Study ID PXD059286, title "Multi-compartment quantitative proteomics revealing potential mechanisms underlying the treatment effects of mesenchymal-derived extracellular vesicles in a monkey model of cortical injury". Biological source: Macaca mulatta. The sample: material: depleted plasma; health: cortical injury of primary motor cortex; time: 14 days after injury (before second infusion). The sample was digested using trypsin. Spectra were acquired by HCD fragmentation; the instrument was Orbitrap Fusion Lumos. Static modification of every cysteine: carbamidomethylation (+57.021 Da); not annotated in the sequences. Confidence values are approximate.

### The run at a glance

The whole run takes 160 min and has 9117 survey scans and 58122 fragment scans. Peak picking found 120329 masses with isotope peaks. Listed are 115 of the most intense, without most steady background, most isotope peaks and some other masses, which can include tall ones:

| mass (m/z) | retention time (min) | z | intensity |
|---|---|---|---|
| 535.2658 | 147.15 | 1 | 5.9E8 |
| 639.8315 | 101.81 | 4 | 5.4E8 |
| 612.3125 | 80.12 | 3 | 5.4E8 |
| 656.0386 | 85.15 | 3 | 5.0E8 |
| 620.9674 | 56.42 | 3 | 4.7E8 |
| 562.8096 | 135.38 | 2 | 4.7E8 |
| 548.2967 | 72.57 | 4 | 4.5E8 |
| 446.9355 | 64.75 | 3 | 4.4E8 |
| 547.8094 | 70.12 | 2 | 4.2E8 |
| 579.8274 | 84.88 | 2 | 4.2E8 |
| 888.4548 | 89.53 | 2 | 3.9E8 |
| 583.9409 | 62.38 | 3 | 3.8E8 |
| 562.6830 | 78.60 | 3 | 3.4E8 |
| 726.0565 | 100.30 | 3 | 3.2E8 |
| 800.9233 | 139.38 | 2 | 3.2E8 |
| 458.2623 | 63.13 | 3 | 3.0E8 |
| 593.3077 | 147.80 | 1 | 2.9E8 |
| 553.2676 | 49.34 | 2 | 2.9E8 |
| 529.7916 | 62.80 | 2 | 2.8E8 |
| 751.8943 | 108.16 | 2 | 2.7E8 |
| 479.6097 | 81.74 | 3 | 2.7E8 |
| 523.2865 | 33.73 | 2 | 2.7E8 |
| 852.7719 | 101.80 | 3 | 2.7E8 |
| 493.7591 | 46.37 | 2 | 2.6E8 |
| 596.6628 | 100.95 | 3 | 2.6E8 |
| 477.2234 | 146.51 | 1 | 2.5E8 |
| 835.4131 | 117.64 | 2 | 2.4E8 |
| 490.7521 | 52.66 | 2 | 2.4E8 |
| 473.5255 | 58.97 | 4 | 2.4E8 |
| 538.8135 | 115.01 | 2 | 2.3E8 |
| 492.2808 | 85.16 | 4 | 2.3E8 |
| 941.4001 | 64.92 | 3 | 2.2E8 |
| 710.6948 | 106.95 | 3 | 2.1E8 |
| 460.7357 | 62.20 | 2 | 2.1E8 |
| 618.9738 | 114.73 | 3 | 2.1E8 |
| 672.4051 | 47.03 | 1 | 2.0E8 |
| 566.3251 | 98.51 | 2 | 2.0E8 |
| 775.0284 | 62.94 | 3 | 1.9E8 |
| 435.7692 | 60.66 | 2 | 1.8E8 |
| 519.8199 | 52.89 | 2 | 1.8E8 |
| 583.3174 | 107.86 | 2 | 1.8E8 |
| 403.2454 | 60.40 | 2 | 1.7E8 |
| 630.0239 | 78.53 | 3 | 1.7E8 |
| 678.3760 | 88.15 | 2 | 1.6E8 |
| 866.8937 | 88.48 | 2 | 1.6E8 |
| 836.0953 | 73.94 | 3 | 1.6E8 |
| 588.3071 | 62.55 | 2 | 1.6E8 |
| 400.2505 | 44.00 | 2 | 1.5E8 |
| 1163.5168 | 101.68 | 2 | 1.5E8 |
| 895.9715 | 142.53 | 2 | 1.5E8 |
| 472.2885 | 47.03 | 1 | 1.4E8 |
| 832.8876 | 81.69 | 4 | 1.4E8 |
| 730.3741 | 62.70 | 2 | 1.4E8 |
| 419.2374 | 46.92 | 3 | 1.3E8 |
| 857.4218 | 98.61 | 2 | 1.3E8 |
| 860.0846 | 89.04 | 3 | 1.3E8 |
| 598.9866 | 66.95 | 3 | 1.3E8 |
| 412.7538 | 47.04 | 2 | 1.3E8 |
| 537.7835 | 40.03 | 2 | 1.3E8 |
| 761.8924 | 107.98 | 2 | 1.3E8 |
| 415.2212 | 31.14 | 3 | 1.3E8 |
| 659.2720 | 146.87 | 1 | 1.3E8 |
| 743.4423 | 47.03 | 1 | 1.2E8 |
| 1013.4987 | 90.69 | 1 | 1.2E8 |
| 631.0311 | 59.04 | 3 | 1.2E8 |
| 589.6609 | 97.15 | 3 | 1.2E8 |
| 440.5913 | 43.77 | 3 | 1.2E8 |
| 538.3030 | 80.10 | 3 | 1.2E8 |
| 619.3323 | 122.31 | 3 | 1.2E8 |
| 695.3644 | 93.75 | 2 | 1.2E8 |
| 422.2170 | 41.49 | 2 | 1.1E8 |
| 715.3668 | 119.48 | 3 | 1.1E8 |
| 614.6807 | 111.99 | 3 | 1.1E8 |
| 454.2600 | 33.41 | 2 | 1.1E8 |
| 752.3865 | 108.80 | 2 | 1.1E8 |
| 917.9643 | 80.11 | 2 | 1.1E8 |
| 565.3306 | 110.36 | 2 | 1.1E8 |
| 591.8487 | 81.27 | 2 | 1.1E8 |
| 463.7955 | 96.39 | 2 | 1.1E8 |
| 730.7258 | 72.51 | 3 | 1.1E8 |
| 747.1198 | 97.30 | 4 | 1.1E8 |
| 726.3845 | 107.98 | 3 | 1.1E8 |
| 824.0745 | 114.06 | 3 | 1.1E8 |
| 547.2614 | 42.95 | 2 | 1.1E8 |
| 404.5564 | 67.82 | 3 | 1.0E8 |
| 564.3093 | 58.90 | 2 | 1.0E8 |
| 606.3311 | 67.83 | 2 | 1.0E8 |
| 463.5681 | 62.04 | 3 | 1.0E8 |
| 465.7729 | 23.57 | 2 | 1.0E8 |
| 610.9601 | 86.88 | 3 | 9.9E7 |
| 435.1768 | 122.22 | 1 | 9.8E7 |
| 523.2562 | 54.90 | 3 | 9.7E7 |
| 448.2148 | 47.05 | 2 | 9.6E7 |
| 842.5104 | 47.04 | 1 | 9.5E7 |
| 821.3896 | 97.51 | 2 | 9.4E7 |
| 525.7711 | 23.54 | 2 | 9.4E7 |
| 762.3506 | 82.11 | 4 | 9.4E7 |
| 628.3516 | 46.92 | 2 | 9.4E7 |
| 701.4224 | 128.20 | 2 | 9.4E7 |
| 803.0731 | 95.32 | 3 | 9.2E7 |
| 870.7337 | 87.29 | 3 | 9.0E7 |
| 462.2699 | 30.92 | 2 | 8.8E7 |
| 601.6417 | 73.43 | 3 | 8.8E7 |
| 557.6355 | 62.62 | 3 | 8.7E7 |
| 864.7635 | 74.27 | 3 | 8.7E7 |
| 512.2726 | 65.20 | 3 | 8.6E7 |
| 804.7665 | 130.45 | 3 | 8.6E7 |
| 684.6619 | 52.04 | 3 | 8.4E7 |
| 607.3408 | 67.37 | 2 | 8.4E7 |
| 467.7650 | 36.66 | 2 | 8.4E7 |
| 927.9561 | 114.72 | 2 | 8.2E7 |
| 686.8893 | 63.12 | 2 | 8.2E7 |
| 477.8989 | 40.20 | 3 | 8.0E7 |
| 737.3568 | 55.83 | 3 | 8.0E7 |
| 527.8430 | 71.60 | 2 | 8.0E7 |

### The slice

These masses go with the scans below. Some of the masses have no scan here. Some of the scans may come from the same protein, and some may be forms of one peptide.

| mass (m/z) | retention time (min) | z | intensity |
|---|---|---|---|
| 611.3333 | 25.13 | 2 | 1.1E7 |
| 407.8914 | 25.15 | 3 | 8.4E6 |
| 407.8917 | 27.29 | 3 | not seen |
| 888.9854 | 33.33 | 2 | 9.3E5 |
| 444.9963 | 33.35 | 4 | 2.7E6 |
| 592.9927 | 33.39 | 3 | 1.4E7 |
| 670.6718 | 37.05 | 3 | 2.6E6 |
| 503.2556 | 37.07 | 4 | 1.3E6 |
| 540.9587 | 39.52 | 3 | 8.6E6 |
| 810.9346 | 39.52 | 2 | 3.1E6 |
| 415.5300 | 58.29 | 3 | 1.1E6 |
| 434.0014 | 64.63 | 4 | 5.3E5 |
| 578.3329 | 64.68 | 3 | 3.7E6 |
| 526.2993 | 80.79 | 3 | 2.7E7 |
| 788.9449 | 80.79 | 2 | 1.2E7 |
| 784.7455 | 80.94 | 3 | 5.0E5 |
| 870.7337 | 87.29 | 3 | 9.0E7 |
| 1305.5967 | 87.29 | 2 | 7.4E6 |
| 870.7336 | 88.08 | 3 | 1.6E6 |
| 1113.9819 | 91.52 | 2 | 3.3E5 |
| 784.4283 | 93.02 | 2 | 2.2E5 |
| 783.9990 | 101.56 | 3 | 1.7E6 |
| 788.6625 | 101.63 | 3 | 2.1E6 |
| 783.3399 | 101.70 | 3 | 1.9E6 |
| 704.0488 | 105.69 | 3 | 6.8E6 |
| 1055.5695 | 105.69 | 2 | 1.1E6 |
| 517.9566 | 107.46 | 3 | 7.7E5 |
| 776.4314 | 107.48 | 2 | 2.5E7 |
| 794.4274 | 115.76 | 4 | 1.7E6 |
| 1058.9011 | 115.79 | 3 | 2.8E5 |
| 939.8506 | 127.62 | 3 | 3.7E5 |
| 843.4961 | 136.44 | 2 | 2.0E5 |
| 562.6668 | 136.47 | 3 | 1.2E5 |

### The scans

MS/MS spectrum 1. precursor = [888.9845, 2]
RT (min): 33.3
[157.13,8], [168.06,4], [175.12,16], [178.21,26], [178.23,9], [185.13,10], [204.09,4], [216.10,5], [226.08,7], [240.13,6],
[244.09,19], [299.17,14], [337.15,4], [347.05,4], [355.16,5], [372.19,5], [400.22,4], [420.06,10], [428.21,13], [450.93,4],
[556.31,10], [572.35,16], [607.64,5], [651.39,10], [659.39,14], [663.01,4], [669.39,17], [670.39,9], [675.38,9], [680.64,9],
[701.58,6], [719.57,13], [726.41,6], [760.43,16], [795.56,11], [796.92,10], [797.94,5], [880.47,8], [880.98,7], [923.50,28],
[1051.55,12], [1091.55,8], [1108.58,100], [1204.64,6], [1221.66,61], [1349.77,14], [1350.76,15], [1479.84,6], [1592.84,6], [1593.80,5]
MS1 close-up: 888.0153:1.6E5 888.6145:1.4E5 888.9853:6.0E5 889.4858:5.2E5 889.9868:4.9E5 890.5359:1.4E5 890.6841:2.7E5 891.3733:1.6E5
Plausible peptides: {"AINEKLGQYTSPTAKR": "99%"}
Assigned peaks:
| m/z | ion |
|---|---|
| 1108.58 | y(10) |
| 1221.66 | y(11) |
| 923.50 | y(8) |
| 244.09 | internal NE |
| 669.39 | b(6) |
| 760.43 | y(7) |
| 572.35 | y(5) |
| 175.12 | y(1) |
| 299.17 | b(3) |
| 1349.77 | y(12) |
| 659.39 | y(6) |
| 428.21 | b(4) |
| 1051.55 | y(9) |
| 556.31 | b(5) |
| 651.39 | b(6)-18 |
| 796.92 | y(14)^2 |
| 185.13 | b(2) |
| 675.38 | y(12)^2 |
| 157.13 | a(2) |
| 1091.55 | y(10)-17 |
| 880.47 | precursor-17^2 |
| 226.08 | internal NE-18 |
| 1204.64 | y(11)-17 |
| 726.41 | b(7) |
| 1592.84 | y(14) |
| 216.10 | internal NE-28 |

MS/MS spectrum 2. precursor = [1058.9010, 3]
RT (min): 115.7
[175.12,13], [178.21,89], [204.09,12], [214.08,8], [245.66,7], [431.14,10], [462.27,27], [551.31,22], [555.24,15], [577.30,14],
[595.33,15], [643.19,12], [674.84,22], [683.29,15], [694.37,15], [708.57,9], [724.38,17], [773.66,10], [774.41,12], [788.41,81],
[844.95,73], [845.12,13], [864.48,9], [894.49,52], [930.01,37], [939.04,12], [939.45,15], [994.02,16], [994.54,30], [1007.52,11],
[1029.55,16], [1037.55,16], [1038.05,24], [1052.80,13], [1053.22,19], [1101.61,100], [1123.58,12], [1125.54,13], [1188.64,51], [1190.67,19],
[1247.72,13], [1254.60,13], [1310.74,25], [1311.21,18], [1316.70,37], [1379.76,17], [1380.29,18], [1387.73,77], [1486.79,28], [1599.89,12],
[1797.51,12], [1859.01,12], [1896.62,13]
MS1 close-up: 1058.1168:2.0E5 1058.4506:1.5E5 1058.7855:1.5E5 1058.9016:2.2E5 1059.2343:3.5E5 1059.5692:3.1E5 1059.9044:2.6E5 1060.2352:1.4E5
Plausible peptides: {"SCGLHQLLRGPEVQLVAQSPWLKDSLSR": "90%"}
Assigned peaks:
| m/z | ion |
|---|---|
| 1101.61 | y(9) |
| 788.41 | b(14)^2 |
| 1387.73 | y(12) |
| 844.95 | b(15)^2 |
| 894.49 | b(16)^2 |
| 1188.64 | y(10) |
| 930.01 | b(17)^2 |
| 1316.70 | y(11) |
| 1486.79 | y(13) |
| 462.27 | y(4) |
| 1310.74 | y(23)^2 |
| 1038.05 | b(19)^2 M+1 |
| 674.84 | b(12)^2 |
| 551.31 | y(9)^2 |
| 1053.22 | precursor-17^3 |
| 724.38 | b(13)^2 |
| 994.02 | b(18)^2 |
| 1037.55 | b(19)^2 |
| 683.29 | b(6) |
| 694.37 | y(12)^2 |
| 555.24 | b(5) |
| 577.30 | y(5) |
| 175.12 | y(1) |
| 1599.89 | y(14) |
| 1859.01 | b(17) |
| 864.48 | y(15)^2 |

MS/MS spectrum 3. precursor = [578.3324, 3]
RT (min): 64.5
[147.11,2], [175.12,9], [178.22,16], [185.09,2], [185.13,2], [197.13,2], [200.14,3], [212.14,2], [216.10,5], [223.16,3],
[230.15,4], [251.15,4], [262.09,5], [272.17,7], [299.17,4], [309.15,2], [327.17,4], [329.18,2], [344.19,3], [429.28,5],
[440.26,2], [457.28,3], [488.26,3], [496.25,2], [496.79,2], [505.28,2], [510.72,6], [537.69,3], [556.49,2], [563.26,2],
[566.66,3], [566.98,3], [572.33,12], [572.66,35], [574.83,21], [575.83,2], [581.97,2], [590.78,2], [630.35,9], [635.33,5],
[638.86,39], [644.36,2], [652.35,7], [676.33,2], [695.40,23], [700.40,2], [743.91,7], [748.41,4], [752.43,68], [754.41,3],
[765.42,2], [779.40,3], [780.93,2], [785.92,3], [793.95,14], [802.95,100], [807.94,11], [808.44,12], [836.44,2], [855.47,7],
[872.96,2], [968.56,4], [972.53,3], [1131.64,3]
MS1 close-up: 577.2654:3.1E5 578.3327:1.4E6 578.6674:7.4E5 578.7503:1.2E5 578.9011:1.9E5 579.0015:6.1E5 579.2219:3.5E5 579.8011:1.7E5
Plausible peptides: {"KTNIQGVNLLFSSRR": "99%"}
Assigned peaks:
| m/z | ion |
|---|---|
| 802.95 | y(14)^2 |
| 752.43 | y(13)^2 |
| 638.86 | y(11)^2 |
| 572.66 | precursor-17^3 |
| 695.40 | y(12)^2 |
| 574.83 | y(10)^2 |
| 793.95 | y(14)-18^2 |
| 572.33 | precursor-18^3 |
| 175.12 | y(1) |
| 630.35 | y(11)-17^2 |
| 855.47 | b(8) |
| 652.35 | y(5) |
| 743.91 | y(13)-17^2 |
| 216.10 | internal TN |
| 635.33 | y(5)-17 |
| 429.28 | a(4) |
| 230.15 | b(2) |
| 327.17 | b(3)-17 |
| 748.41 | y(6)-17 |
| 299.17 | internal IQG |
| 968.56 | b(9) |
| 488.26 | y(4)-17 |
| 457.28 | b(4) |
| 1131.64 | y(10)-17 |
| 344.19 | b(3) |
| 505.28 | y(4) |
| 329.18 | internal TNI |
| 212.14 | b(2)-18 |
| 440.26 | b(4)-17 |
| 496.79 | y(8)^2 |

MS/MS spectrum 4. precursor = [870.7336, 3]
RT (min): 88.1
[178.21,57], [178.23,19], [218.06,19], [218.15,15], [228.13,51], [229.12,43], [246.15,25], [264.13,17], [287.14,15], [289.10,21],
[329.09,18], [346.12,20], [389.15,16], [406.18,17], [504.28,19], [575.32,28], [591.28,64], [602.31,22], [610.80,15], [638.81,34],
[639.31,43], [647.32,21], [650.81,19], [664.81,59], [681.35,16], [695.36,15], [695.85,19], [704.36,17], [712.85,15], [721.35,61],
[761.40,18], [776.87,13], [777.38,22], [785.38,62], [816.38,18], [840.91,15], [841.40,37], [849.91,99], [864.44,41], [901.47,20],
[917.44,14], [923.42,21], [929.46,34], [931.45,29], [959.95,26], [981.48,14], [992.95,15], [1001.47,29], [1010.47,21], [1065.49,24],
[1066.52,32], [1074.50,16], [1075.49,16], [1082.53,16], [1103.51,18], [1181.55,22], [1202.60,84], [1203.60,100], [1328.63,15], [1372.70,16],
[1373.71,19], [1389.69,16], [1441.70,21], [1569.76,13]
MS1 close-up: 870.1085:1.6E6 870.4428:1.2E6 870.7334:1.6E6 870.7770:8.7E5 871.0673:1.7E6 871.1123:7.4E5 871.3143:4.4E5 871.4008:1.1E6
Plausible peptides: {"QRAACTQLHDFLQEYGTQGCQV": "99%"}
Assigned peaks:
| m/z | ion |
|---|---|
| 849.91 | b(14)^2 |
| 591.28 | b(10)^2 |
| 785.38 | b(13)^2 |
| 721.35 | b(12)^2 |
| 664.81 | b(11)^2 |
| 228.13 | y(2)-18 |
| 229.12 | y(2)-17 |
| 841.40 | b(14)-17^2 |
| 929.46 | b(8) |
| 1066.52 | b(9) |
| 1001.47 | b(17)-18^2 |
| 931.45 | b(15)^2 |
| 959.95 | b(16)^2 |
| 246.15 | y(2) |
| 1065.49 | b(18)-18^2 |
| 1181.55 | b(10) |
| 777.38 | b(13)-17^2 M+1 |
| 289.10 | internal CQ |
| 1441.70 | b(12) |
| 1010.47 | b(17)^2 |
| 346.12 | internal QGC |
| 901.47 | a(8) |
| 218.06 | internal GC |
| 816.38 | b(7) |
| 406.18 | y(3) |
| 389.15 | y(3)-17 |
| 1074.50 | b(18)^2 |
| 1328.63 | b(11) |
| 840.91 | b(14)-18^2 |
| 287.14 | internal GTQ |
| 1569.76 | b(13) |
| 776.87 | b(13)-17^2 |
Probably co-isolated: QYQGHLAVTTHGLPCLAWASAQAK/3 at m/z 870.11, with y(2) 218.15, y(5) 504.28, y(6) 575.32, y(7) 761.40, y(11) 1202.60, y(13) 1372.70

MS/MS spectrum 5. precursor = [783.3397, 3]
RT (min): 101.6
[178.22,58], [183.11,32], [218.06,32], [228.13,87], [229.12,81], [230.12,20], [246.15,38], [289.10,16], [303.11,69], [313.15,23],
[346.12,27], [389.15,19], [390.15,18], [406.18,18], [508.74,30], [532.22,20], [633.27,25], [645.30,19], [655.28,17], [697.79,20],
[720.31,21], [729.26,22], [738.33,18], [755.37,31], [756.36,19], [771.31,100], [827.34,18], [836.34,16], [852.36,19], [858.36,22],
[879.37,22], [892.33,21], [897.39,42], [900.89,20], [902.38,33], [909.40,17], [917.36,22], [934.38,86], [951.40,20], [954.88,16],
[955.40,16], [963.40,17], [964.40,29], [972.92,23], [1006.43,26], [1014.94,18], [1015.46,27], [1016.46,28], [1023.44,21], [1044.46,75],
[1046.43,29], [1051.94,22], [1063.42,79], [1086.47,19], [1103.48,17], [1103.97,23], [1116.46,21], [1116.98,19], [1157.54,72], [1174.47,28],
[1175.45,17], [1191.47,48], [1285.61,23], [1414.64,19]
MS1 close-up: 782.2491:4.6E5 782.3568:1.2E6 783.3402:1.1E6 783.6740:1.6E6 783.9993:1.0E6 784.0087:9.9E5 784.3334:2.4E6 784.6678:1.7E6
Plausible peptides: no confident match

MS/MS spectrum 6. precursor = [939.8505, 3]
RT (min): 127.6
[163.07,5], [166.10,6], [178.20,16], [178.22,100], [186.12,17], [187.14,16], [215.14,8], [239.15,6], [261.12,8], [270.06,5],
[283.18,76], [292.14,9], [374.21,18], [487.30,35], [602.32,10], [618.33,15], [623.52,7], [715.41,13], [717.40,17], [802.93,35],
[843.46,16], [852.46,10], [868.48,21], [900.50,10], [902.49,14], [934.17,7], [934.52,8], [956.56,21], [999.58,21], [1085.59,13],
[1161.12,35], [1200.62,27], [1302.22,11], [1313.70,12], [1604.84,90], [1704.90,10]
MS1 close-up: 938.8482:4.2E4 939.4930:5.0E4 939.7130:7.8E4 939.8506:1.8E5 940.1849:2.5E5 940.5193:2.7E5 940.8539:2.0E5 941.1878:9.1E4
Plausible peptides: {"ITPGKPYILMVPGHLDEIQLDIQAR": "99%"}
Assigned peaks:
| m/z | ion |
|---|---|
| 1604.84 | y(14) |
| 283.18 | internal PGK |
| 487.30 | y(4) |
| 802.93 | y(14)^2 |
| 1161.12 | y(20)^2 |
| 1200.62 | y(10) |
| 956.56 | y(8) |
| 374.21 | y(3) |
| 186.12 | internal GK |
| 717.40 | internal PYILMV |
| 187.14 | a(2) |
| 843.46 | y(7) |
| 618.33 | internal PYILM |
| 1085.59 | y(9) |
| 715.41 | y(6) |
| 1313.70 | y(11) |
| 1302.22 | y(23)^2 |
| 602.32 | y(5) |
| 852.46 | y(15)^2 |
| 292.14 | internal PGH |
| 215.14 | b(2) |
| 261.12 | internal PY |
| 934.17 | precursor-17^3 |

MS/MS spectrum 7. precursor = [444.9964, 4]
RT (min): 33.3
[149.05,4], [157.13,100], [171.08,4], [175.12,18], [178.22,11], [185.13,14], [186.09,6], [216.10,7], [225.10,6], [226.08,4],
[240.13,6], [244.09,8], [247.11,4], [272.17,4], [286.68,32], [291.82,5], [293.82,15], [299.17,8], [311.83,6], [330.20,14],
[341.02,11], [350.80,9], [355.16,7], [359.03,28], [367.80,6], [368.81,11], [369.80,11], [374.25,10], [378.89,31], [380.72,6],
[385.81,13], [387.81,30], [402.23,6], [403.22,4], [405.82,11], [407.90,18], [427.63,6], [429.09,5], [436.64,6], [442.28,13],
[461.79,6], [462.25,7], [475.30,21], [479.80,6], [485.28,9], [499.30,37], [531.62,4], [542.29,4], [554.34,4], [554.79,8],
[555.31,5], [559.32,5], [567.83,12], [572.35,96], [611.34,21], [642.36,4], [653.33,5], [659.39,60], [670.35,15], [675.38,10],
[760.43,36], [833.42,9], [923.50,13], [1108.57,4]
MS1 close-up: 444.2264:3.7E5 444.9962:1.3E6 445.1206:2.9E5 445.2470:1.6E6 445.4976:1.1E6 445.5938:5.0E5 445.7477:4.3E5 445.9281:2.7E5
The same neutral mass as scan 1, in a different charge state and at about the same time. The peaks in common include that scan's b(3), y(1), y(5), y(6), y(7), y(8), y(10) and y(12)^2.
Plausible peptides: {"AINEKLGQYTSPTAKR": "99%"}
Assigned peaks:
| m/z | ion |
|---|---|
| 157.13 | a(2) |
| 572.35 | y(5) |
| 659.39 | y(6) |
| 760.43 | y(7) |
| 286.68 | y(5)^2 |
| 475.30 | y(4) |
| 175.12 | y(1) |
| 330.20 | y(6)^2 |
| 185.13 | b(2) |
| 923.50 | y(8) |
| 374.25 | y(3) |
| 675.38 | y(12)^2 |
| 244.09 | internal NE |
| 299.17 | b(3) |
| 554.79 | y(10)^2 |
| 216.10 | internal NE-28 |
| 462.25 | y(8)^2 |
| 186.09 | internal GQ |
| 380.72 | y(7)^2 |
| 1108.57 | y(10) |
| 642.36 | y(6)-17 |
| 554.34 | y(5)-18 |
| 531.62 | y(14)^3 |
| 226.08 | internal NE-18 |

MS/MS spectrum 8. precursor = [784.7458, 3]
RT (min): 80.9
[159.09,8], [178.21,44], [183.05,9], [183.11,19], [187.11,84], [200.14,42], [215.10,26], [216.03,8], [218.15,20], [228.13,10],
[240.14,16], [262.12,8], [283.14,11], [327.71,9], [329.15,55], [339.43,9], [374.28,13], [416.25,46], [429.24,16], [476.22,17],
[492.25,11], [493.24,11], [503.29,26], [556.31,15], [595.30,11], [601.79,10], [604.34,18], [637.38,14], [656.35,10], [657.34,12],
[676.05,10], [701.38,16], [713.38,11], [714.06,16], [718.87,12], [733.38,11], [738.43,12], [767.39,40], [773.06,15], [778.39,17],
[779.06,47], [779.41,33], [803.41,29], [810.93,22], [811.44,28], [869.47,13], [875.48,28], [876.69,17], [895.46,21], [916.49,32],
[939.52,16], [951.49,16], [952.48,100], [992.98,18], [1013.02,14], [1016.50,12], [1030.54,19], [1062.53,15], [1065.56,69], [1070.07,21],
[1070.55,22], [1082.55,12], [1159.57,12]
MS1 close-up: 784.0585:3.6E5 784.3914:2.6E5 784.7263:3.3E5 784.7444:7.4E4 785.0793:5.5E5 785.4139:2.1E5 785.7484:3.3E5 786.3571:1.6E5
Plausible peptides: {"N[Deamidated]VNFQKAINEKLGQYTSPTAK": "90%", "NVN[Deamidated]FQKAINEKLGQYTSPTAK": "10%"}
Assigned peaks (top candidate):
| m/z | ion |
|---|---|
| 952.48 | y(9) |
| 187.11 | a(2) |
| 1065.56 | y(10) |
| 329.15 | b(3) |
| 779.06 | precursor-17^3 |
| 416.25 | y(4) |
| 200.14 | y(2)-18 |
| 767.39 | y(7) |
| 916.49 | b(8) |
| 803.41 | b(7) |
| 811.44 | y(15)^2 M+1 |
| 215.10 | b(2) |
| 503.29 | y(5) |
| 810.93 | y(15)^2 |
| 895.46 | y(8) |
| 218.15 | y(2) |
| 1030.54 | b(9) |
| 604.34 | y(6) |
| 476.22 | b(4) |
| 1159.57 | b(10) |
| 718.87 | y(13)^2 |
| 713.38 | y(19)^3 |
| 228.13 | internal IN |
| 262.12 | internal NF |

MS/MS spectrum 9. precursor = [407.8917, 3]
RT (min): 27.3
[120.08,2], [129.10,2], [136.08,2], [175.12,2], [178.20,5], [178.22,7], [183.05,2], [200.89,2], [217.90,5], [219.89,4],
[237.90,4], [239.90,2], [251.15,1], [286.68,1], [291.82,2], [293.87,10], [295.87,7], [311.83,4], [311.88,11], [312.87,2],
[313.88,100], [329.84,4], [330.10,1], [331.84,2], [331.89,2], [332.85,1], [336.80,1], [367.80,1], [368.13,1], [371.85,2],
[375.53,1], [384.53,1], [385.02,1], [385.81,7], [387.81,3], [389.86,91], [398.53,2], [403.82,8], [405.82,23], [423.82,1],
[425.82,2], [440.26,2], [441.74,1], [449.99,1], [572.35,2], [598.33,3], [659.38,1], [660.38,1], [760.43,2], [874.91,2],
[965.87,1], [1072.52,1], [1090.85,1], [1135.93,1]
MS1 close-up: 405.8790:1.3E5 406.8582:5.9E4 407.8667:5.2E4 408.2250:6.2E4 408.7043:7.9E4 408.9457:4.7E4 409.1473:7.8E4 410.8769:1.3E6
Against scan 1, the neutral mass is about 555.30 Da lighter. Recurring here: scan 1's y(1), y(5), y(6) and y(7).
Plausible peptides: {"LGQYTSPTAKR": "90%"}
Assigned peaks:
| m/z | ion |
|---|---|
| 760.43 | y(7) |
| 572.35 | y(5) |
| 175.12 | y(1) |
| 136.08 | imm Y |
| 659.38 | y(6) |
| 286.68 | y(5)^2 |

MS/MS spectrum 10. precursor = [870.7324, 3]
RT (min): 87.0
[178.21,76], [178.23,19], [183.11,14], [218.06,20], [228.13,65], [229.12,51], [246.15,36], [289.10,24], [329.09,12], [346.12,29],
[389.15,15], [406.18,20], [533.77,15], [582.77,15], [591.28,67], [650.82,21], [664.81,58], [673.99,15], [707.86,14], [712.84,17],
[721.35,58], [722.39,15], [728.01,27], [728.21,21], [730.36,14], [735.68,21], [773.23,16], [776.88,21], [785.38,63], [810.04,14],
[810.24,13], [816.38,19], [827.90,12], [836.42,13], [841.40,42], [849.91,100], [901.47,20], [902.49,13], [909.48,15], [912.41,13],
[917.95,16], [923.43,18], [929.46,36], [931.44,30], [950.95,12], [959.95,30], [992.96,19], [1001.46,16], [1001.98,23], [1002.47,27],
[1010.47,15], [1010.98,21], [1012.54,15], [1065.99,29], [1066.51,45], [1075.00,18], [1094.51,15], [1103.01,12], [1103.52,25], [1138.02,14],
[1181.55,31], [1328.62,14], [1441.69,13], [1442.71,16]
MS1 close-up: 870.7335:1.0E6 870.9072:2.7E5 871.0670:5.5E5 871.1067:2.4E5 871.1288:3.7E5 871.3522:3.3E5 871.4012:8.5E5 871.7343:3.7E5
The same precursor as scan 4. Recurring here: that scan's b(12)^2, b(13)^2, b(14)^2, b(15)^2, b(16)^2, b(17)^2, y(2) and y(3).
Plausible peptides: {"QRAACTQLHDFLQEYGTQGCQV": "99%"}
Assigned peaks:
| m/z | ion |
|---|---|
| 849.91 | b(14)^2 |
| 591.28 | b(10)^2 |
| 228.13 | y(2)-18 |
| 785.38 | b(13)^2 |
| 721.35 | b(12)^2 |
| 664.81 | b(11)^2 |
| 229.12 | y(2)-17 |
| 841.40 | b(14)-17^2 |
| 929.46 | b(8) |
| 246.15 | y(2) |
| 1181.55 | b(10) |
| 931.44 | b(15)^2 |
| 959.95 | b(16)^2 |
| 1065.99 | b(18)-17^2 |
| 346.12 | internal QGC |
| 1103.52 | b(19)^2 M+1 |
| 289.10 | internal CQ |
| 776.88 | b(13)-17^2 |
| 1010.98 | b(17)^2 M+1 |
| 218.06 | internal GC |
| 901.47 | a(8) |
| 406.18 | y(3) |
| 816.38 | b(7) |
| 712.84 | b(12)-17^2 |
| 1001.46 | b(17)-18^2 |
| 1442.71 | b(12) M+1 |
| 1094.51 | b(19)-17^2 |
| 1010.47 | b(17)^2 |
| 582.77 | b(10)-17^2 |
| 533.77 | b(9)^2 |
| 389.15 | y(3)-17 |
| 1328.62 | b(11) |
| 1441.69 | b(12) |
| 950.95 | b(16)-18^2 |
| 1103.01 | b(19)^2 |

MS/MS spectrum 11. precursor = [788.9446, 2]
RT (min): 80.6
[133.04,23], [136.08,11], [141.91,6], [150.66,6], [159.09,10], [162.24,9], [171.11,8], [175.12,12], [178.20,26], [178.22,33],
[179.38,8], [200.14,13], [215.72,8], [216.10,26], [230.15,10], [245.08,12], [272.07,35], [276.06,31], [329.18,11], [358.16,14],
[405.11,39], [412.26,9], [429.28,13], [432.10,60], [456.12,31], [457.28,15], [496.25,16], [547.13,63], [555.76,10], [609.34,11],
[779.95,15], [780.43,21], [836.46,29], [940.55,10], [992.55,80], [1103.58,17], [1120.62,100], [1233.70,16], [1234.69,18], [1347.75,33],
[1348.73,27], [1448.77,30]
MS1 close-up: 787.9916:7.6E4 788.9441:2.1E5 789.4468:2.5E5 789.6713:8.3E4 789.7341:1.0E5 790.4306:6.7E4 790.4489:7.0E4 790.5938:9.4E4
Relative to scan 3, this peptide measures about 156.10 Da lighter. Recurring here: that scan's b(2), b(4) and y(1). Shifted by that mass: scan 3's y(5) to 496.25 (y(4) here).
Plausible peptides: {"KTNIQGVNLLFSSR": "99%"}
Assigned peaks:
| m/z | ion |
|---|---|
| 1120.62 | y(10) |
| 992.55 | y(9) |
| 1347.75 | y(12) |
| 1448.77 | y(13) |
| 836.46 | y(7) |
| 216.10 | internal TN |
| 780.43 | precursor-17^2 |
| 1103.58 | y(10)-17 |
| 1233.70 | y(11) |
| 496.25 | y(4) |
| 457.28 | b(4) |
| 779.95 | precursor-18^2 |
| 429.28 | a(4) |
| 175.12 | y(1) |
| 329.18 | internal TNI |
| 609.34 | y(5) |
| 230.15 | b(2) |

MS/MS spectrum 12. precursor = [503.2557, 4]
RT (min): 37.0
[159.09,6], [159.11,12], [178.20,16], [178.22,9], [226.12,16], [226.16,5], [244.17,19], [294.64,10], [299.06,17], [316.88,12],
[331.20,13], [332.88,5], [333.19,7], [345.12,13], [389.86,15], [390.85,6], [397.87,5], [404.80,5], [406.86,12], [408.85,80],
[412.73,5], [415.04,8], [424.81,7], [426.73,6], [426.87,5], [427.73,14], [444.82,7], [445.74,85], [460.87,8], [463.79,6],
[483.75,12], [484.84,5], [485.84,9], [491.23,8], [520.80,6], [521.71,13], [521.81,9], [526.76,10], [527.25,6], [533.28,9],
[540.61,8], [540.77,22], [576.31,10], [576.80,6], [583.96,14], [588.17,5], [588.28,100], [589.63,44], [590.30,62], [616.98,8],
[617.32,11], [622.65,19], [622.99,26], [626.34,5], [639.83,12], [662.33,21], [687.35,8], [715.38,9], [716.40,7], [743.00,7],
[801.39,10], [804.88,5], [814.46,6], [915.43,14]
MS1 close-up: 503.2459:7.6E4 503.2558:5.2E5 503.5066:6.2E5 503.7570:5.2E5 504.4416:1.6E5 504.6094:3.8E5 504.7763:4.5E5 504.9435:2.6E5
Plausible peptides: {"GSVFLRNPSHNNVPCSPK": "99%"}
Assigned peaks:
| m/z | ion |
|---|---|
| 588.28 | y(5) |
| 622.99 | y(16)^3 M+1 |
| 662.33 | b(12)^2 |
| 244.17 | y(2) |
| 622.65 | y(16)^3 |
| 226.12 | b(3)-18 |
| 915.43 | y(8) |
| 427.73 | b(8)-17^2 |
| 345.12 | internal PCS |
| 331.20 | y(3) |
| 801.39 | y(7) |
| 294.64 | y(5)^2 |
| 540.61 | y(14)^3 |
| 687.35 | y(6) |
| 491.23 | y(4) |
| 226.16 | y(2)-18 |

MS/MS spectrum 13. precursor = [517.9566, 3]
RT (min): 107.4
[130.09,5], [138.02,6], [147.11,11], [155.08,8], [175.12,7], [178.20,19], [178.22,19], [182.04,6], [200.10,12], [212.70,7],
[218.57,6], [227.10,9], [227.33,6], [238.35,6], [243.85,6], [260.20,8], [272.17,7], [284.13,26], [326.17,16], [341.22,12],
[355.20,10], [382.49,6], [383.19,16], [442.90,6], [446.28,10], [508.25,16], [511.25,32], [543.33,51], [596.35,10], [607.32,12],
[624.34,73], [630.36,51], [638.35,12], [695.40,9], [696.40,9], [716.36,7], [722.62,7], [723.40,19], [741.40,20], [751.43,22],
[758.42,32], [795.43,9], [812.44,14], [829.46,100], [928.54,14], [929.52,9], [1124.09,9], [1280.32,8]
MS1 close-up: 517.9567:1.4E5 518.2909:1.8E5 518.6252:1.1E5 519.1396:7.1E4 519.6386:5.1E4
Plausible peptides: {"GPEVQLVAQSPWLK": "99%"}
Assigned peaks:
| m/z | ion |
|---|---|
| 829.46 | y(7) |
| 624.34 | b(6) |
| 543.33 | y(4) |
| 630.36 | y(5) |
| 758.42 | y(6) |
| 511.25 | b(5) |
| 284.13 | b(3) |
| 741.40 | y(6)-17 |
| 723.40 | b(7) |
| 326.17 | internal PEV |
| 383.19 | b(4) |
| 812.44 | y(7)-17 |
| 928.54 | y(8) |
| 607.32 | b(6)-17 |
| 200.10 | internal AQ |
| 341.22 | internal VQL |
| 147.11 | y(1) |
| 446.28 | y(3) |
| 355.20 | a(4) |
| 596.35 | a(6) |
| 227.10 | internal PE |
| 260.20 | y(2) |
| 155.08 | b(2) |
| 272.17 | y(4)^2 |
| 130.09 | y(1)-17 |

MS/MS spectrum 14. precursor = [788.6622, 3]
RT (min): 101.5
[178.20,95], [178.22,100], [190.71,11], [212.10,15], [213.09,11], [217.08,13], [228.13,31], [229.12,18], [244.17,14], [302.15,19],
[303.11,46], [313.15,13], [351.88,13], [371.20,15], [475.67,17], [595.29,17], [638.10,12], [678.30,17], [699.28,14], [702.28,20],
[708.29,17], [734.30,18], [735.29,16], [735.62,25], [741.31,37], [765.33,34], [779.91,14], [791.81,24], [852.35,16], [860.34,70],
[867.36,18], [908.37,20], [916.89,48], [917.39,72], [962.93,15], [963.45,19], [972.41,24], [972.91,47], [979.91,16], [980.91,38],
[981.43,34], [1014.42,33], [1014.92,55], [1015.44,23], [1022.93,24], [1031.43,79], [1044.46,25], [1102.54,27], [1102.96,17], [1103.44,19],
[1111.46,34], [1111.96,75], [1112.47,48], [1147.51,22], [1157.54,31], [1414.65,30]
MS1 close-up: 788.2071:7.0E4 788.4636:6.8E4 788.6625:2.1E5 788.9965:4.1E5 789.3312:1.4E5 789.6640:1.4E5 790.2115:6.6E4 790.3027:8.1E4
Plausible peptides: {"AACTQLHDFLQEYGTQGCQV with a calcium ion in place of two protons (+37.947 Da) (unlocalised)": "40%"}
Assigned peaks:
| m/z | ion |
|---|---|
| 1031.43 | y(17)^2 |
| 1111.96 | y(18)^2 M+1 |
| 917.39 | y(15)^2 M+1 |
| 860.34 | y(14)^2 |
| 916.89 | y(15)^2 |
| 972.91 | y(16)-17^2 M+1 |
| 303.11 | b(3) |
| 980.91 | y(16)^2 |
| 741.31 | y(18)^3 |
| 1111.46 | y(18)^2 |
| 765.33 | b(7)-17 |
| 1157.54 | b(10) |
| 228.13 | y(2)-18 |
| 1044.46 | b(9) |
| 972.41 | y(16)-17^2 |
| 1022.93 | y(17)-17^2 |
| 908.37 | y(15)-17^2 |
| 229.12 | y(2)-17 |
| 1102.96 | y(18)-17^2 |
| 979.91 | b(17)^2 |

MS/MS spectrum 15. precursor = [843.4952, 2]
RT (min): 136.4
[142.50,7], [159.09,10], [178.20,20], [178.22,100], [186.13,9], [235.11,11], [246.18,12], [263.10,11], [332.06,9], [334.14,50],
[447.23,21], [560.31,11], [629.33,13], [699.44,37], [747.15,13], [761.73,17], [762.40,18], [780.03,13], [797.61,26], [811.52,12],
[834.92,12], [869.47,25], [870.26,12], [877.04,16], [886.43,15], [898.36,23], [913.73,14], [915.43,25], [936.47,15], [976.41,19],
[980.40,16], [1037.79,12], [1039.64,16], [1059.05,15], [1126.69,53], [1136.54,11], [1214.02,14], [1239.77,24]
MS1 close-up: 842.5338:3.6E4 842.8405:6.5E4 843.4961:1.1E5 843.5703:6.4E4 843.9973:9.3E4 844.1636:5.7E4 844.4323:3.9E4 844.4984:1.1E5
Plausible peptides: {"DFALLSLQVPLKDVK": "99%"}
Assigned peaks:
| m/z | ion |
|---|---|
| 1126.69 | y(10) |
| 334.14 | b(3) |
| 699.44 | y(6) |
| 1239.77 | y(11) |
| 447.23 | b(4) |
| 1039.64 | y(9) |
| 629.33 | b(6)-18 |
| 246.18 | y(2) |
| 263.10 | b(2) |
| 235.11 | a(2) |
| 560.31 | b(5) |

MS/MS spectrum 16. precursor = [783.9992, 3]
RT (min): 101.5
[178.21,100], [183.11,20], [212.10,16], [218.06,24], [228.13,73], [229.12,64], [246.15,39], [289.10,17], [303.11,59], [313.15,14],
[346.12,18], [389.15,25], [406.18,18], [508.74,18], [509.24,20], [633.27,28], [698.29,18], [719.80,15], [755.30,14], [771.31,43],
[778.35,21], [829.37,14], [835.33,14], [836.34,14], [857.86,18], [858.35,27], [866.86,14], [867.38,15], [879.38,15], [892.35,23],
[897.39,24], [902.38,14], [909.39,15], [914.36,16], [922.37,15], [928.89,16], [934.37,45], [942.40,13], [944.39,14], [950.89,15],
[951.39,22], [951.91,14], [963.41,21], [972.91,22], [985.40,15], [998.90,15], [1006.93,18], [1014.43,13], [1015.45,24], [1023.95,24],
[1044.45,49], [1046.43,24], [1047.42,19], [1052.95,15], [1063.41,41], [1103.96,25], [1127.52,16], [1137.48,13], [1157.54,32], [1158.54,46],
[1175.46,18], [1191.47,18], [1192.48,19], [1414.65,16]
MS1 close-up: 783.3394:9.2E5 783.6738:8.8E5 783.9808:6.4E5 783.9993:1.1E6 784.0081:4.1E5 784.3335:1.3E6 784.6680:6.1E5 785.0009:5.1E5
Plausible peptides: {"AACTQLHDFLQEYGTQGCQV plus an aluminium ion in place of three protons (+23.958 Da), site not determined": "40%"}
Assigned peaks:
| m/z | ion |
|---|---|
| 228.13 | y(2)-18 |
| 229.12 | y(2)-17 |
| 303.11 | b(3) |
| 1044.45 | b(9) |
| 1158.54 | b(10) M+1 |
| 246.15 | y(2) |
| 1157.54 | b(10) |
| 389.15 | y(3)-17 |
| 897.39 | b(8) |
| 1015.45 | y(17)-18^2 |
| 972.91 | b(17)^2 |
| 406.18 | y(3) |
| 346.12 | internal QGC |
| 719.80 | b(12)^2 |
| 879.38 | b(8)-18 |
| 944.39 | b(16)^2 |

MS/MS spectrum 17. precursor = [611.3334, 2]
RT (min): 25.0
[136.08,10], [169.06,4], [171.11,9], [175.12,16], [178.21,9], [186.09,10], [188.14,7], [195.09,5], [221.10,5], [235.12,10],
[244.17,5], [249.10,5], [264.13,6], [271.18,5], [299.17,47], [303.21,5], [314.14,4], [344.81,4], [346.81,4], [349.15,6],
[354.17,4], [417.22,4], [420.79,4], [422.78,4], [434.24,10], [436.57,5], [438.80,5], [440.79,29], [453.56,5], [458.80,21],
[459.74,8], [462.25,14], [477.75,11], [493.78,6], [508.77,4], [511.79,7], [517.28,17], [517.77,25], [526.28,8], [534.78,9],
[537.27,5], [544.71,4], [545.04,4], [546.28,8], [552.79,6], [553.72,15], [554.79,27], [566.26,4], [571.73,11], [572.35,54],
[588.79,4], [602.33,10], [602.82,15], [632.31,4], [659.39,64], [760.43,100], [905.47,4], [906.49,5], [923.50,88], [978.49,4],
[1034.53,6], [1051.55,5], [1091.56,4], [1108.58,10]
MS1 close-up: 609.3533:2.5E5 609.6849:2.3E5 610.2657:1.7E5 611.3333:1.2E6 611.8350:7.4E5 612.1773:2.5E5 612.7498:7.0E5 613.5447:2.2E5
Same neutral mass as scan 9, in a different charge state, but 2 min earlier. The peaks in common include that scan's y(1), y(5), y(6) and y(7).
Plausible peptides: {"LGQYTSPTAKR": "99%"}
Assigned peaks:
| m/z | ion |
|---|---|
| 760.43 | y(7) |
| 923.50 | y(8) |
| 659.39 | y(6) |
| 572.35 | y(5) |
| 299.17 | b(3) |
| 554.79 | y(10)^2 |
| 517.77 | y(9)-17^2 |
| 517.28 | y(9)-18^2 |
| 175.12 | y(1) |
| 602.82 | precursor-17^2 |
| 462.25 | y(8)^2 |
| 602.33 | precursor-18^2 |
| 1108.58 | y(10) |
| 136.08 | imm Y |
| 186.09 | internal GQ |
| 171.11 | b(2) |
| 546.28 | y(10)-17^2 |
| 526.28 | y(9)^2 |
| 349.15 | internal GQY |
| 1034.53 | y(9)-17 |
| 271.18 | a(3) |
| 1051.55 | y(9) |
| 303.21 | y(2) |
| 1091.56 | y(10)-17 |
| 632.31 | b(6)-18 |

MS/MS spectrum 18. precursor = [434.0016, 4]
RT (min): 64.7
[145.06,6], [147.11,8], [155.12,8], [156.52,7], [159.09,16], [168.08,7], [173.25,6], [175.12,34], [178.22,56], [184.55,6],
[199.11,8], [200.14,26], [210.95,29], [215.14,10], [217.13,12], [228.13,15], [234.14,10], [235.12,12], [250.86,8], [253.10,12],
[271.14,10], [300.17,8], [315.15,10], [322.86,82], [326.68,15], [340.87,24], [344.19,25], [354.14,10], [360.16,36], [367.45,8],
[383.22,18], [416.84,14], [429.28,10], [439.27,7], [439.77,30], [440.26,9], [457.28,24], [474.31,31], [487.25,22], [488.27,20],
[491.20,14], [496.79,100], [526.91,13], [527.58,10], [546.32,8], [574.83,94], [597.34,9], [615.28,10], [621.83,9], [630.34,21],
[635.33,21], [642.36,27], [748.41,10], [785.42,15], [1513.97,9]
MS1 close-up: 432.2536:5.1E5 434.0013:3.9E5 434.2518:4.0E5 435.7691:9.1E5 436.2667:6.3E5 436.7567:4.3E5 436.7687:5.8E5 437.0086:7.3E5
Same neutral mass as scan 3, in a different charge state and at about the same time. The peaks in common include scan 3's b(3), b(4), y(1), y(8)^2 and y(10)^2.
Plausible peptides: {"KTNIQGVNLLFSSRR": "99%"}
Assigned peaks:
| m/z | ion |
|---|---|
| 496.79 | y(8)^2 |
| 574.83 | y(10)^2 |
| 175.12 | y(1) |
| 439.77 | y(7)^2 |
| 642.36 | b(6) |
| 200.14 | internal NI-28 |
| 344.19 | b(3) |
| 457.28 | b(4) |
| 635.33 | y(5)-17 |
| 630.34 | y(11)-17^2 |
| 488.27 | y(8)-17^2 |
| 383.22 | y(6)^2 |
| 326.68 | y(5)^2 |
| 228.13 | internal NI |
| 429.28 | a(4) |
| 748.41 | y(6)-17 |
| 271.14 | internal GVN |
| 546.32 | y(9)^2 |
| 439.27 | b(4)-18 |

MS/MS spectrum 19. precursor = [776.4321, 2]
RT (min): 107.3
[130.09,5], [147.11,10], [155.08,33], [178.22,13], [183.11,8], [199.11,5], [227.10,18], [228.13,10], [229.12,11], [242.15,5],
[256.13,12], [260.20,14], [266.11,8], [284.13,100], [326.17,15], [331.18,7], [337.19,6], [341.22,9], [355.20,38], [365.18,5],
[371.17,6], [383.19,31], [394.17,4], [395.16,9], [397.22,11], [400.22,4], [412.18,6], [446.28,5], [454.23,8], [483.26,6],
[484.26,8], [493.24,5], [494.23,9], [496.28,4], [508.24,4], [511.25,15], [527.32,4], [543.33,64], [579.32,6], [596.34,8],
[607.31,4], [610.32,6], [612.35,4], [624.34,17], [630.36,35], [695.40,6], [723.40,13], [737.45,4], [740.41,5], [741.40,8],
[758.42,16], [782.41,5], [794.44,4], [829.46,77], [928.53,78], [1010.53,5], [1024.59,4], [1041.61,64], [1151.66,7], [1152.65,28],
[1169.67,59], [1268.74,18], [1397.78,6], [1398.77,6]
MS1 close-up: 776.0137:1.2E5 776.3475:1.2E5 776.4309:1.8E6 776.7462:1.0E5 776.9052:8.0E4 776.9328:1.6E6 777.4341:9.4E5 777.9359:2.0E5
Same neutral mass as scan 13, in a different charge state and at about the same time. Recurring here: that scan's y(1), y(2), y(3), y(4), y(5), y(6), y(7) and y(8).
Plausible peptides: {"GPEVQLVAQSPWLK": "99%"}
Assigned peaks:
| m/z | ion |
|---|---|
| 284.13 | b(3) |
| 928.53 | y(8) |
| 829.46 | y(7) |
| 543.33 | y(4) |
| 1041.61 | y(9) |
| 1169.67 | y(10) |
| 355.20 | a(4) |
| 630.36 | y(5) |
| 155.08 | b(2) |
| 383.19 | b(4) |
| 1152.65 | y(10)-17 |
| 1268.74 | y(11) |
| 227.10 | internal PE |
| 624.34 | b(6) |
| 758.42 | y(6) |
| 511.25 | b(5) |
| 326.17 | internal PEV |
| 260.20 | y(2) |
| 723.40 | b(7) |
| 256.13 | a(3) |
| 229.12 | internal EV |
| 397.22 | internal PWL |
| 147.11 | y(1) |
| 228.13 | internal VQ |
| 341.22 | internal VQL |
| 494.23 | b(5)-17 |
| 741.40 | y(6)-17 |
| 596.34 | a(6) |
| 454.23 | internal PEVQ |
| 266.11 | b(3)-18 |
| 484.26 | internal SPWL |
| 1151.66 | y(10)-18 |
| 371.17 | internal SPW |
| 1397.78 | y(12) |
| 483.26 | a(5) |
| 199.11 | internal PE-28 |
| 446.28 | y(3) |
| 242.15 | internal QL |
| 130.09 | y(1)-17 |
| 493.24 | b(5)-18 |
| 740.41 | y(6)-18 |
| 365.18 | b(4)-18 |
| 607.31 | b(6)-17 |
| 1024.59 | y(9)-17 |
| 794.44 | b(8) |
| 612.35 | y(5)-18 |

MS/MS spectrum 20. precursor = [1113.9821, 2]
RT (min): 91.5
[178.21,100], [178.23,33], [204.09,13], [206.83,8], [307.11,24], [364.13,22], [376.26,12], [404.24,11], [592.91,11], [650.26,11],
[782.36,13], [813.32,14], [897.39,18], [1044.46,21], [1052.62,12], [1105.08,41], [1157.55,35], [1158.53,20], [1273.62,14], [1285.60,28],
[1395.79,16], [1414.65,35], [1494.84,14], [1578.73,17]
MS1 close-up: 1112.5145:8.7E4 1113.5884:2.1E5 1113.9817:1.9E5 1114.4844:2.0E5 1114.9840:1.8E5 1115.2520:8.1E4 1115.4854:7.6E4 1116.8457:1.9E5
Plausible peptides: {"AACTQLHDFLQEYGTQGCQ": "99%"}
Assigned peaks:
| m/z | ion |
|---|---|
| 1157.55 | b(10) |
| 1414.65 | b(12) |
| 1285.60 | b(11) |
| 307.11 | y(2) |
| 364.13 | y(3) |
| 1044.46 | b(9) |
| 897.39 | b(8) |
| 813.32 | y(7) |
| 782.36 | b(7) |
| 650.26 | y(6) |

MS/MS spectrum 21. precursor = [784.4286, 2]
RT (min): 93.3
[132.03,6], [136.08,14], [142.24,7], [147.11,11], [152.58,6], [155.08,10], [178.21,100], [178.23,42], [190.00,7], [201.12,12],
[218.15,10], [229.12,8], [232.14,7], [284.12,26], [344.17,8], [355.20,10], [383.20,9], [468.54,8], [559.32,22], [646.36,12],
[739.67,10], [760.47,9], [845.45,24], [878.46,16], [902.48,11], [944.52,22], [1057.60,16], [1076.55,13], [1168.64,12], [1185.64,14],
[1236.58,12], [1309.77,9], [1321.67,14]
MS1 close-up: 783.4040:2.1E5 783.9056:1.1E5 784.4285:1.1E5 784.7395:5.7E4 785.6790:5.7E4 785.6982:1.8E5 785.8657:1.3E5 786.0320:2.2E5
Compared with scan 19, this peptide measures about 15.99 Da heavier. Recurring here: that scan's b(2), b(3), b(4) and y(1). Shifted by that mass: that scan's y(4) to 559.32, y(5) to 646.36, y(7) to 845.45, y(8) to 944.52, y(9) to 1057.60.
Plausible peptides: {"GPEVQLVAQSPW[Oxidation]LK": "65%", "GPEVQLVAQSP[Oxidation]WLK": "10%"}
Assigned peaks (top candidate):
| m/z | ion |
|---|---|
| 284.12 | b(3) |
| 845.45 | y(7) |
| 944.52 | y(8) |
| 559.32 | y(4) |
| 1057.60 | y(9) |
| 1185.64 | y(10) |
| 646.36 | y(5) |
| 1168.64 | y(10)-17 |
| 147.11 | y(1) |
| 155.08 | b(2) |
| 355.20 | a(4) |
| 383.20 | b(4) |

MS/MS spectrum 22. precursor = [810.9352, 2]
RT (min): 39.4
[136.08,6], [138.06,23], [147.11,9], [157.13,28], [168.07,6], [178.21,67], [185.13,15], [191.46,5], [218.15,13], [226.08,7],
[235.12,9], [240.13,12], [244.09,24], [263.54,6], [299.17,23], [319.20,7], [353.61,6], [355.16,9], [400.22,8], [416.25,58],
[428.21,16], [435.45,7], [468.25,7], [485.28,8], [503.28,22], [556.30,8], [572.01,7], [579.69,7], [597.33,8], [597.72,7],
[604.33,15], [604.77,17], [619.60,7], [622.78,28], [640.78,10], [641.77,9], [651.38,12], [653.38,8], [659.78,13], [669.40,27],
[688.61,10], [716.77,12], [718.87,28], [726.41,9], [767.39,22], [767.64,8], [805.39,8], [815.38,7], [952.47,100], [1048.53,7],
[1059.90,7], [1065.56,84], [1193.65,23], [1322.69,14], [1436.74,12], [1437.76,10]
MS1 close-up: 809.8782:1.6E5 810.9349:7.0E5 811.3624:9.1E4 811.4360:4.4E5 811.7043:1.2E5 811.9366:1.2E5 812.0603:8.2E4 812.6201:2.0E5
Against scan 1, the neutral mass is about 156.10 Da lighter. The peaks in common include scan 1's b(2), b(3), b(4), b(6) and b(7). Moved by the same mass: scan 1's y(5) to 416.25 (y(4) here), y(6) to 503.28 (y(5) here), y(7) to 604.33 (y(6) here), y(8) to 767.39 (y(7) here), y(10) to 952.47 (y(9) here).
Plausible peptides: {"AINEKLGQYTSPTAK": "99%"}
Assigned peaks:
| m/z | ion |
|---|---|
| 952.47 | y(9) |
| 1065.56 | y(10) |
| 416.25 | y(4) |
| 157.13 | a(2) |
| 718.87 | y(13)^2 |
| 669.40 | b(6) |
| 244.09 | internal NE |
| 299.17 | b(3) |
| 1193.65 | y(11) |
| 503.28 | y(5) |
| 767.39 | y(7) |
| 428.21 | b(4) |
| 185.13 | b(2) |
| 604.33 | y(6) |
| 1322.69 | y(12) |
| 218.15 | y(2) |
| 651.38 | b(6)-18 |
| 1436.74 | y(13) |
| 147.11 | y(1) |
| 726.41 | b(7) |
| 597.33 | y(11)^2 |
| 485.28 | y(5)-18 |
| 400.22 | a(4) |
| 319.20 | y(3) |
| 226.08 | internal NE-18 |
| 1048.53 | y(10)-17 |
| 136.08 | imm Y |

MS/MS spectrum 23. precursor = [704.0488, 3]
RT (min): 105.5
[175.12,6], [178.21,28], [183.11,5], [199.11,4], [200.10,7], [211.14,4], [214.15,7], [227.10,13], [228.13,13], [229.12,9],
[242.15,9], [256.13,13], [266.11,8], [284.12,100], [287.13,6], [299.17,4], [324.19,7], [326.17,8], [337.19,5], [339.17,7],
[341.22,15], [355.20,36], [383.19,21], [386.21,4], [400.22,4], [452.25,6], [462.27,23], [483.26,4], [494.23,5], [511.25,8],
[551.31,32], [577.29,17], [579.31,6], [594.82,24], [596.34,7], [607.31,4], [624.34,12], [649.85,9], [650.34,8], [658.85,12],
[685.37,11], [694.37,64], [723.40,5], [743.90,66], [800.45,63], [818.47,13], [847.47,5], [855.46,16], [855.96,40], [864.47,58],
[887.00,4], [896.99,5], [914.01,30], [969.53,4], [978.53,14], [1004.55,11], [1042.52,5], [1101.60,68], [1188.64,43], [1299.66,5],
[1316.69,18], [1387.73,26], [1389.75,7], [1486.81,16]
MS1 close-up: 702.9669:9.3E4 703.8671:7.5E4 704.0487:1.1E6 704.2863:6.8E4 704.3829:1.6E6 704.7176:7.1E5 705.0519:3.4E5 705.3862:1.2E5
Against scan 19, this peptide measures about 558.27 Da heavier. The peaks in common include that scan's b(3), b(4), b(5), b(6) and b(7). Shifted by that mass: scan 19's y(2) to 818.47 (y(7) here), y(3) to 1004.55 (y(8) here), y(4) to 1101.60 (y(9) here), y(5) to 1188.64 (y(10) here), y(6) to 1316.69 (y(11) here).
Plausible peptides: {"GPEVQLVAQSPWLKDSLSR": "99%"}
Assigned peaks:
| m/z | ion |
|---|---|
| 284.12 | b(3) |
| 1101.60 | y(9) |
| 743.90 | y(13)^2 |
| 694.37 | y(12)^2 |
| 800.45 | y(14)^2 |
| 864.47 | y(15)^2 |
| 1188.64 | y(10) |
| 855.96 | y(15)-17^2 |
| 355.20 | a(4) |
| 551.31 | y(9)^2 |
| 914.01 | y(16)^2 |
| 1387.73 | y(12) |
| 594.82 | y(10)^2 |
| 462.27 | y(4) |
| 383.19 | b(4) |
| 1316.69 | y(11) |
| 577.29 | y(5) |
| 855.46 | y(15)-18^2 |
| 1486.81 | y(13) |
| 341.22 | internal VQL |
| 978.53 | y(17)^2 |
| 256.13 | a(3) |
| 228.13 | internal VQ |
| 818.47 | y(7) |
| 227.10 | internal PE |
| 624.34 | b(6) |
| 658.85 | y(11)^2 |
| 685.37 | y(12)-18^2 |
| 1004.55 | y(8) |
| 649.85 | y(11)-18^2 |
| 242.15 | internal QL |
| 229.12 | internal EV |
| 511.25 | b(5) |
| 326.17 | internal PEV |
| 266.11 | b(3)-18 |
| 650.34 | y(11)-17^2 |
| 214.15 | internal QL-28 |
| 596.34 | a(6) |
| 200.10 | internal AQ |
| 287.13 | internal AQS |
| 175.12 | y(1) |
| 1299.66 | y(11)-17 |
| 723.40 | b(7) |
| 494.23 | b(5)-17 |
| 386.21 | internal VAQS |
| 299.17 | internal VAQ |
| 607.31 | b(6)-17 |
| 199.11 | internal PE-28 |
| 969.53 | y(17)-18^2 |

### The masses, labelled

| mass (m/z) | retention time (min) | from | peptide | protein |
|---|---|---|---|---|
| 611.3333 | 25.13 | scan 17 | LGQYTSPTAKR | a variant or close relative of C4B |
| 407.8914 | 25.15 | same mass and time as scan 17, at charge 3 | LGQYTSPTAKR | a variant or close relative of C4B |
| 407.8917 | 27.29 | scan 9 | LGQYTSPTAKR | a variant or close relative of C4B |
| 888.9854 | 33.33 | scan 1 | AINEKLGQYTSPTAKR | a variant or close relative of C4B |
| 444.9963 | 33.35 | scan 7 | AINEKLGQYTSPTAKR | a variant or close relative of C4B |
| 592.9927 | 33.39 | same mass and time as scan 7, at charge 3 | AINEKLGQYTSPTAKR | a variant or close relative of C4B |
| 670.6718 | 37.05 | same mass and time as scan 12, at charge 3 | GSVFLRNPSHNNVPCSPK | C4B |
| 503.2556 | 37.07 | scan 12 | GSVFLRNPSHNNVPCSPK | C4B |
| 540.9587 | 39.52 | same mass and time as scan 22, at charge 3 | AINEKLGQYTSPTAK | a variant or close relative of C4B |
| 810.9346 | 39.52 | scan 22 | AINEKLGQYTSPTAK | a variant or close relative of C4B |
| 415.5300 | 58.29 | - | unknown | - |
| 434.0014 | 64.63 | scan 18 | KTNIQGVNLLFSSRR | C4B |
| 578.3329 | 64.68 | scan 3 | KTNIQGVNLLFSSRR | C4B |
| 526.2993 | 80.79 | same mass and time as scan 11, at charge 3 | KTNIQGVNLLFSSR | C4B |
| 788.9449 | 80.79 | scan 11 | KTNIQGVNLLFSSR | C4B |
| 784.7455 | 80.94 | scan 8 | N[Deamidated]VNFQKAINEKLGQYTSPTAK (site uncertain) | a variant or close relative of C4B |
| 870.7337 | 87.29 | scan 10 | QRAACTQLHDFLQEYGTQGCQV | a variant or close relative of C4B |
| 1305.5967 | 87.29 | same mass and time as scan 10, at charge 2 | QRAACTQLHDFLQEYGTQGCQV | a variant or close relative of C4B |
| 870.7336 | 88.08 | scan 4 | QRAACTQLHDFLQEYGTQGCQV | a variant or close relative of C4B |
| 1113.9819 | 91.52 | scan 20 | AACTQLHDFLQEYGTQGCQ | a variant or close relative of C4B |
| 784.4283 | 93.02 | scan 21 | GPEVQLVAQSPW[Oxidation]LK (uncertain) | C4B, if the peptide is right |
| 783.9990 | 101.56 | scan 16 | AACTQLHDFLQEYGTQGCQV + an aluminium ion in place of three protons (+23.958 Da) (site open) (only a guess) | a variant or close relative of C4B, if the peptide is right |
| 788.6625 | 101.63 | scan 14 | AACTQLHDFLQEYGTQGCQV with a calcium ion in place of two protons (+37.947 Da); the site is not settled (only a guess) | a variant or close relative of C4B, if the peptide is right |
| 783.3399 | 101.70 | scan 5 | unknown | - |
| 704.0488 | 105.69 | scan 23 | GPEVQLVAQSPWLKDSLSR | C4B |
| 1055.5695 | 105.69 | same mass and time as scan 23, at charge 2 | GPEVQLVAQSPWLKDSLSR | C4B |
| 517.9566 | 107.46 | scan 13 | GPEVQLVAQSPWLK | C4B |
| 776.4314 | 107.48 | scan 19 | GPEVQLVAQSPWLK | C4B |
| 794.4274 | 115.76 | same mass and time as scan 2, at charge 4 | SCGLHQLLRGPEVQLVAQSPWLKDSLSR | C4B |
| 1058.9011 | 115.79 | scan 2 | SCGLHQLLRGPEVQLVAQSPWLKDSLSR | C4B |
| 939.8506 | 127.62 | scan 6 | ITPGKPYILMVPGHLDEIQLDIQAR | a variant or close relative of C4B |
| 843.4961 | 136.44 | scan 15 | DFALLSLQVPLKDVK | C4B |
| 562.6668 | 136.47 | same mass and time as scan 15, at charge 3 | DFALLSLQVPLKDVK | C4B |

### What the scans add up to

- Scans 1, 2, 3, 4, 6, 7, 8, 9, 10, 11, 12, 13, 15, 17, 18, 19, 20, 22 and 23: 14 peptides of Complement C4-B preproprotein (C4B, H9YW54) or of its close relatives. Scans 14, 16 and 21 may belong here too.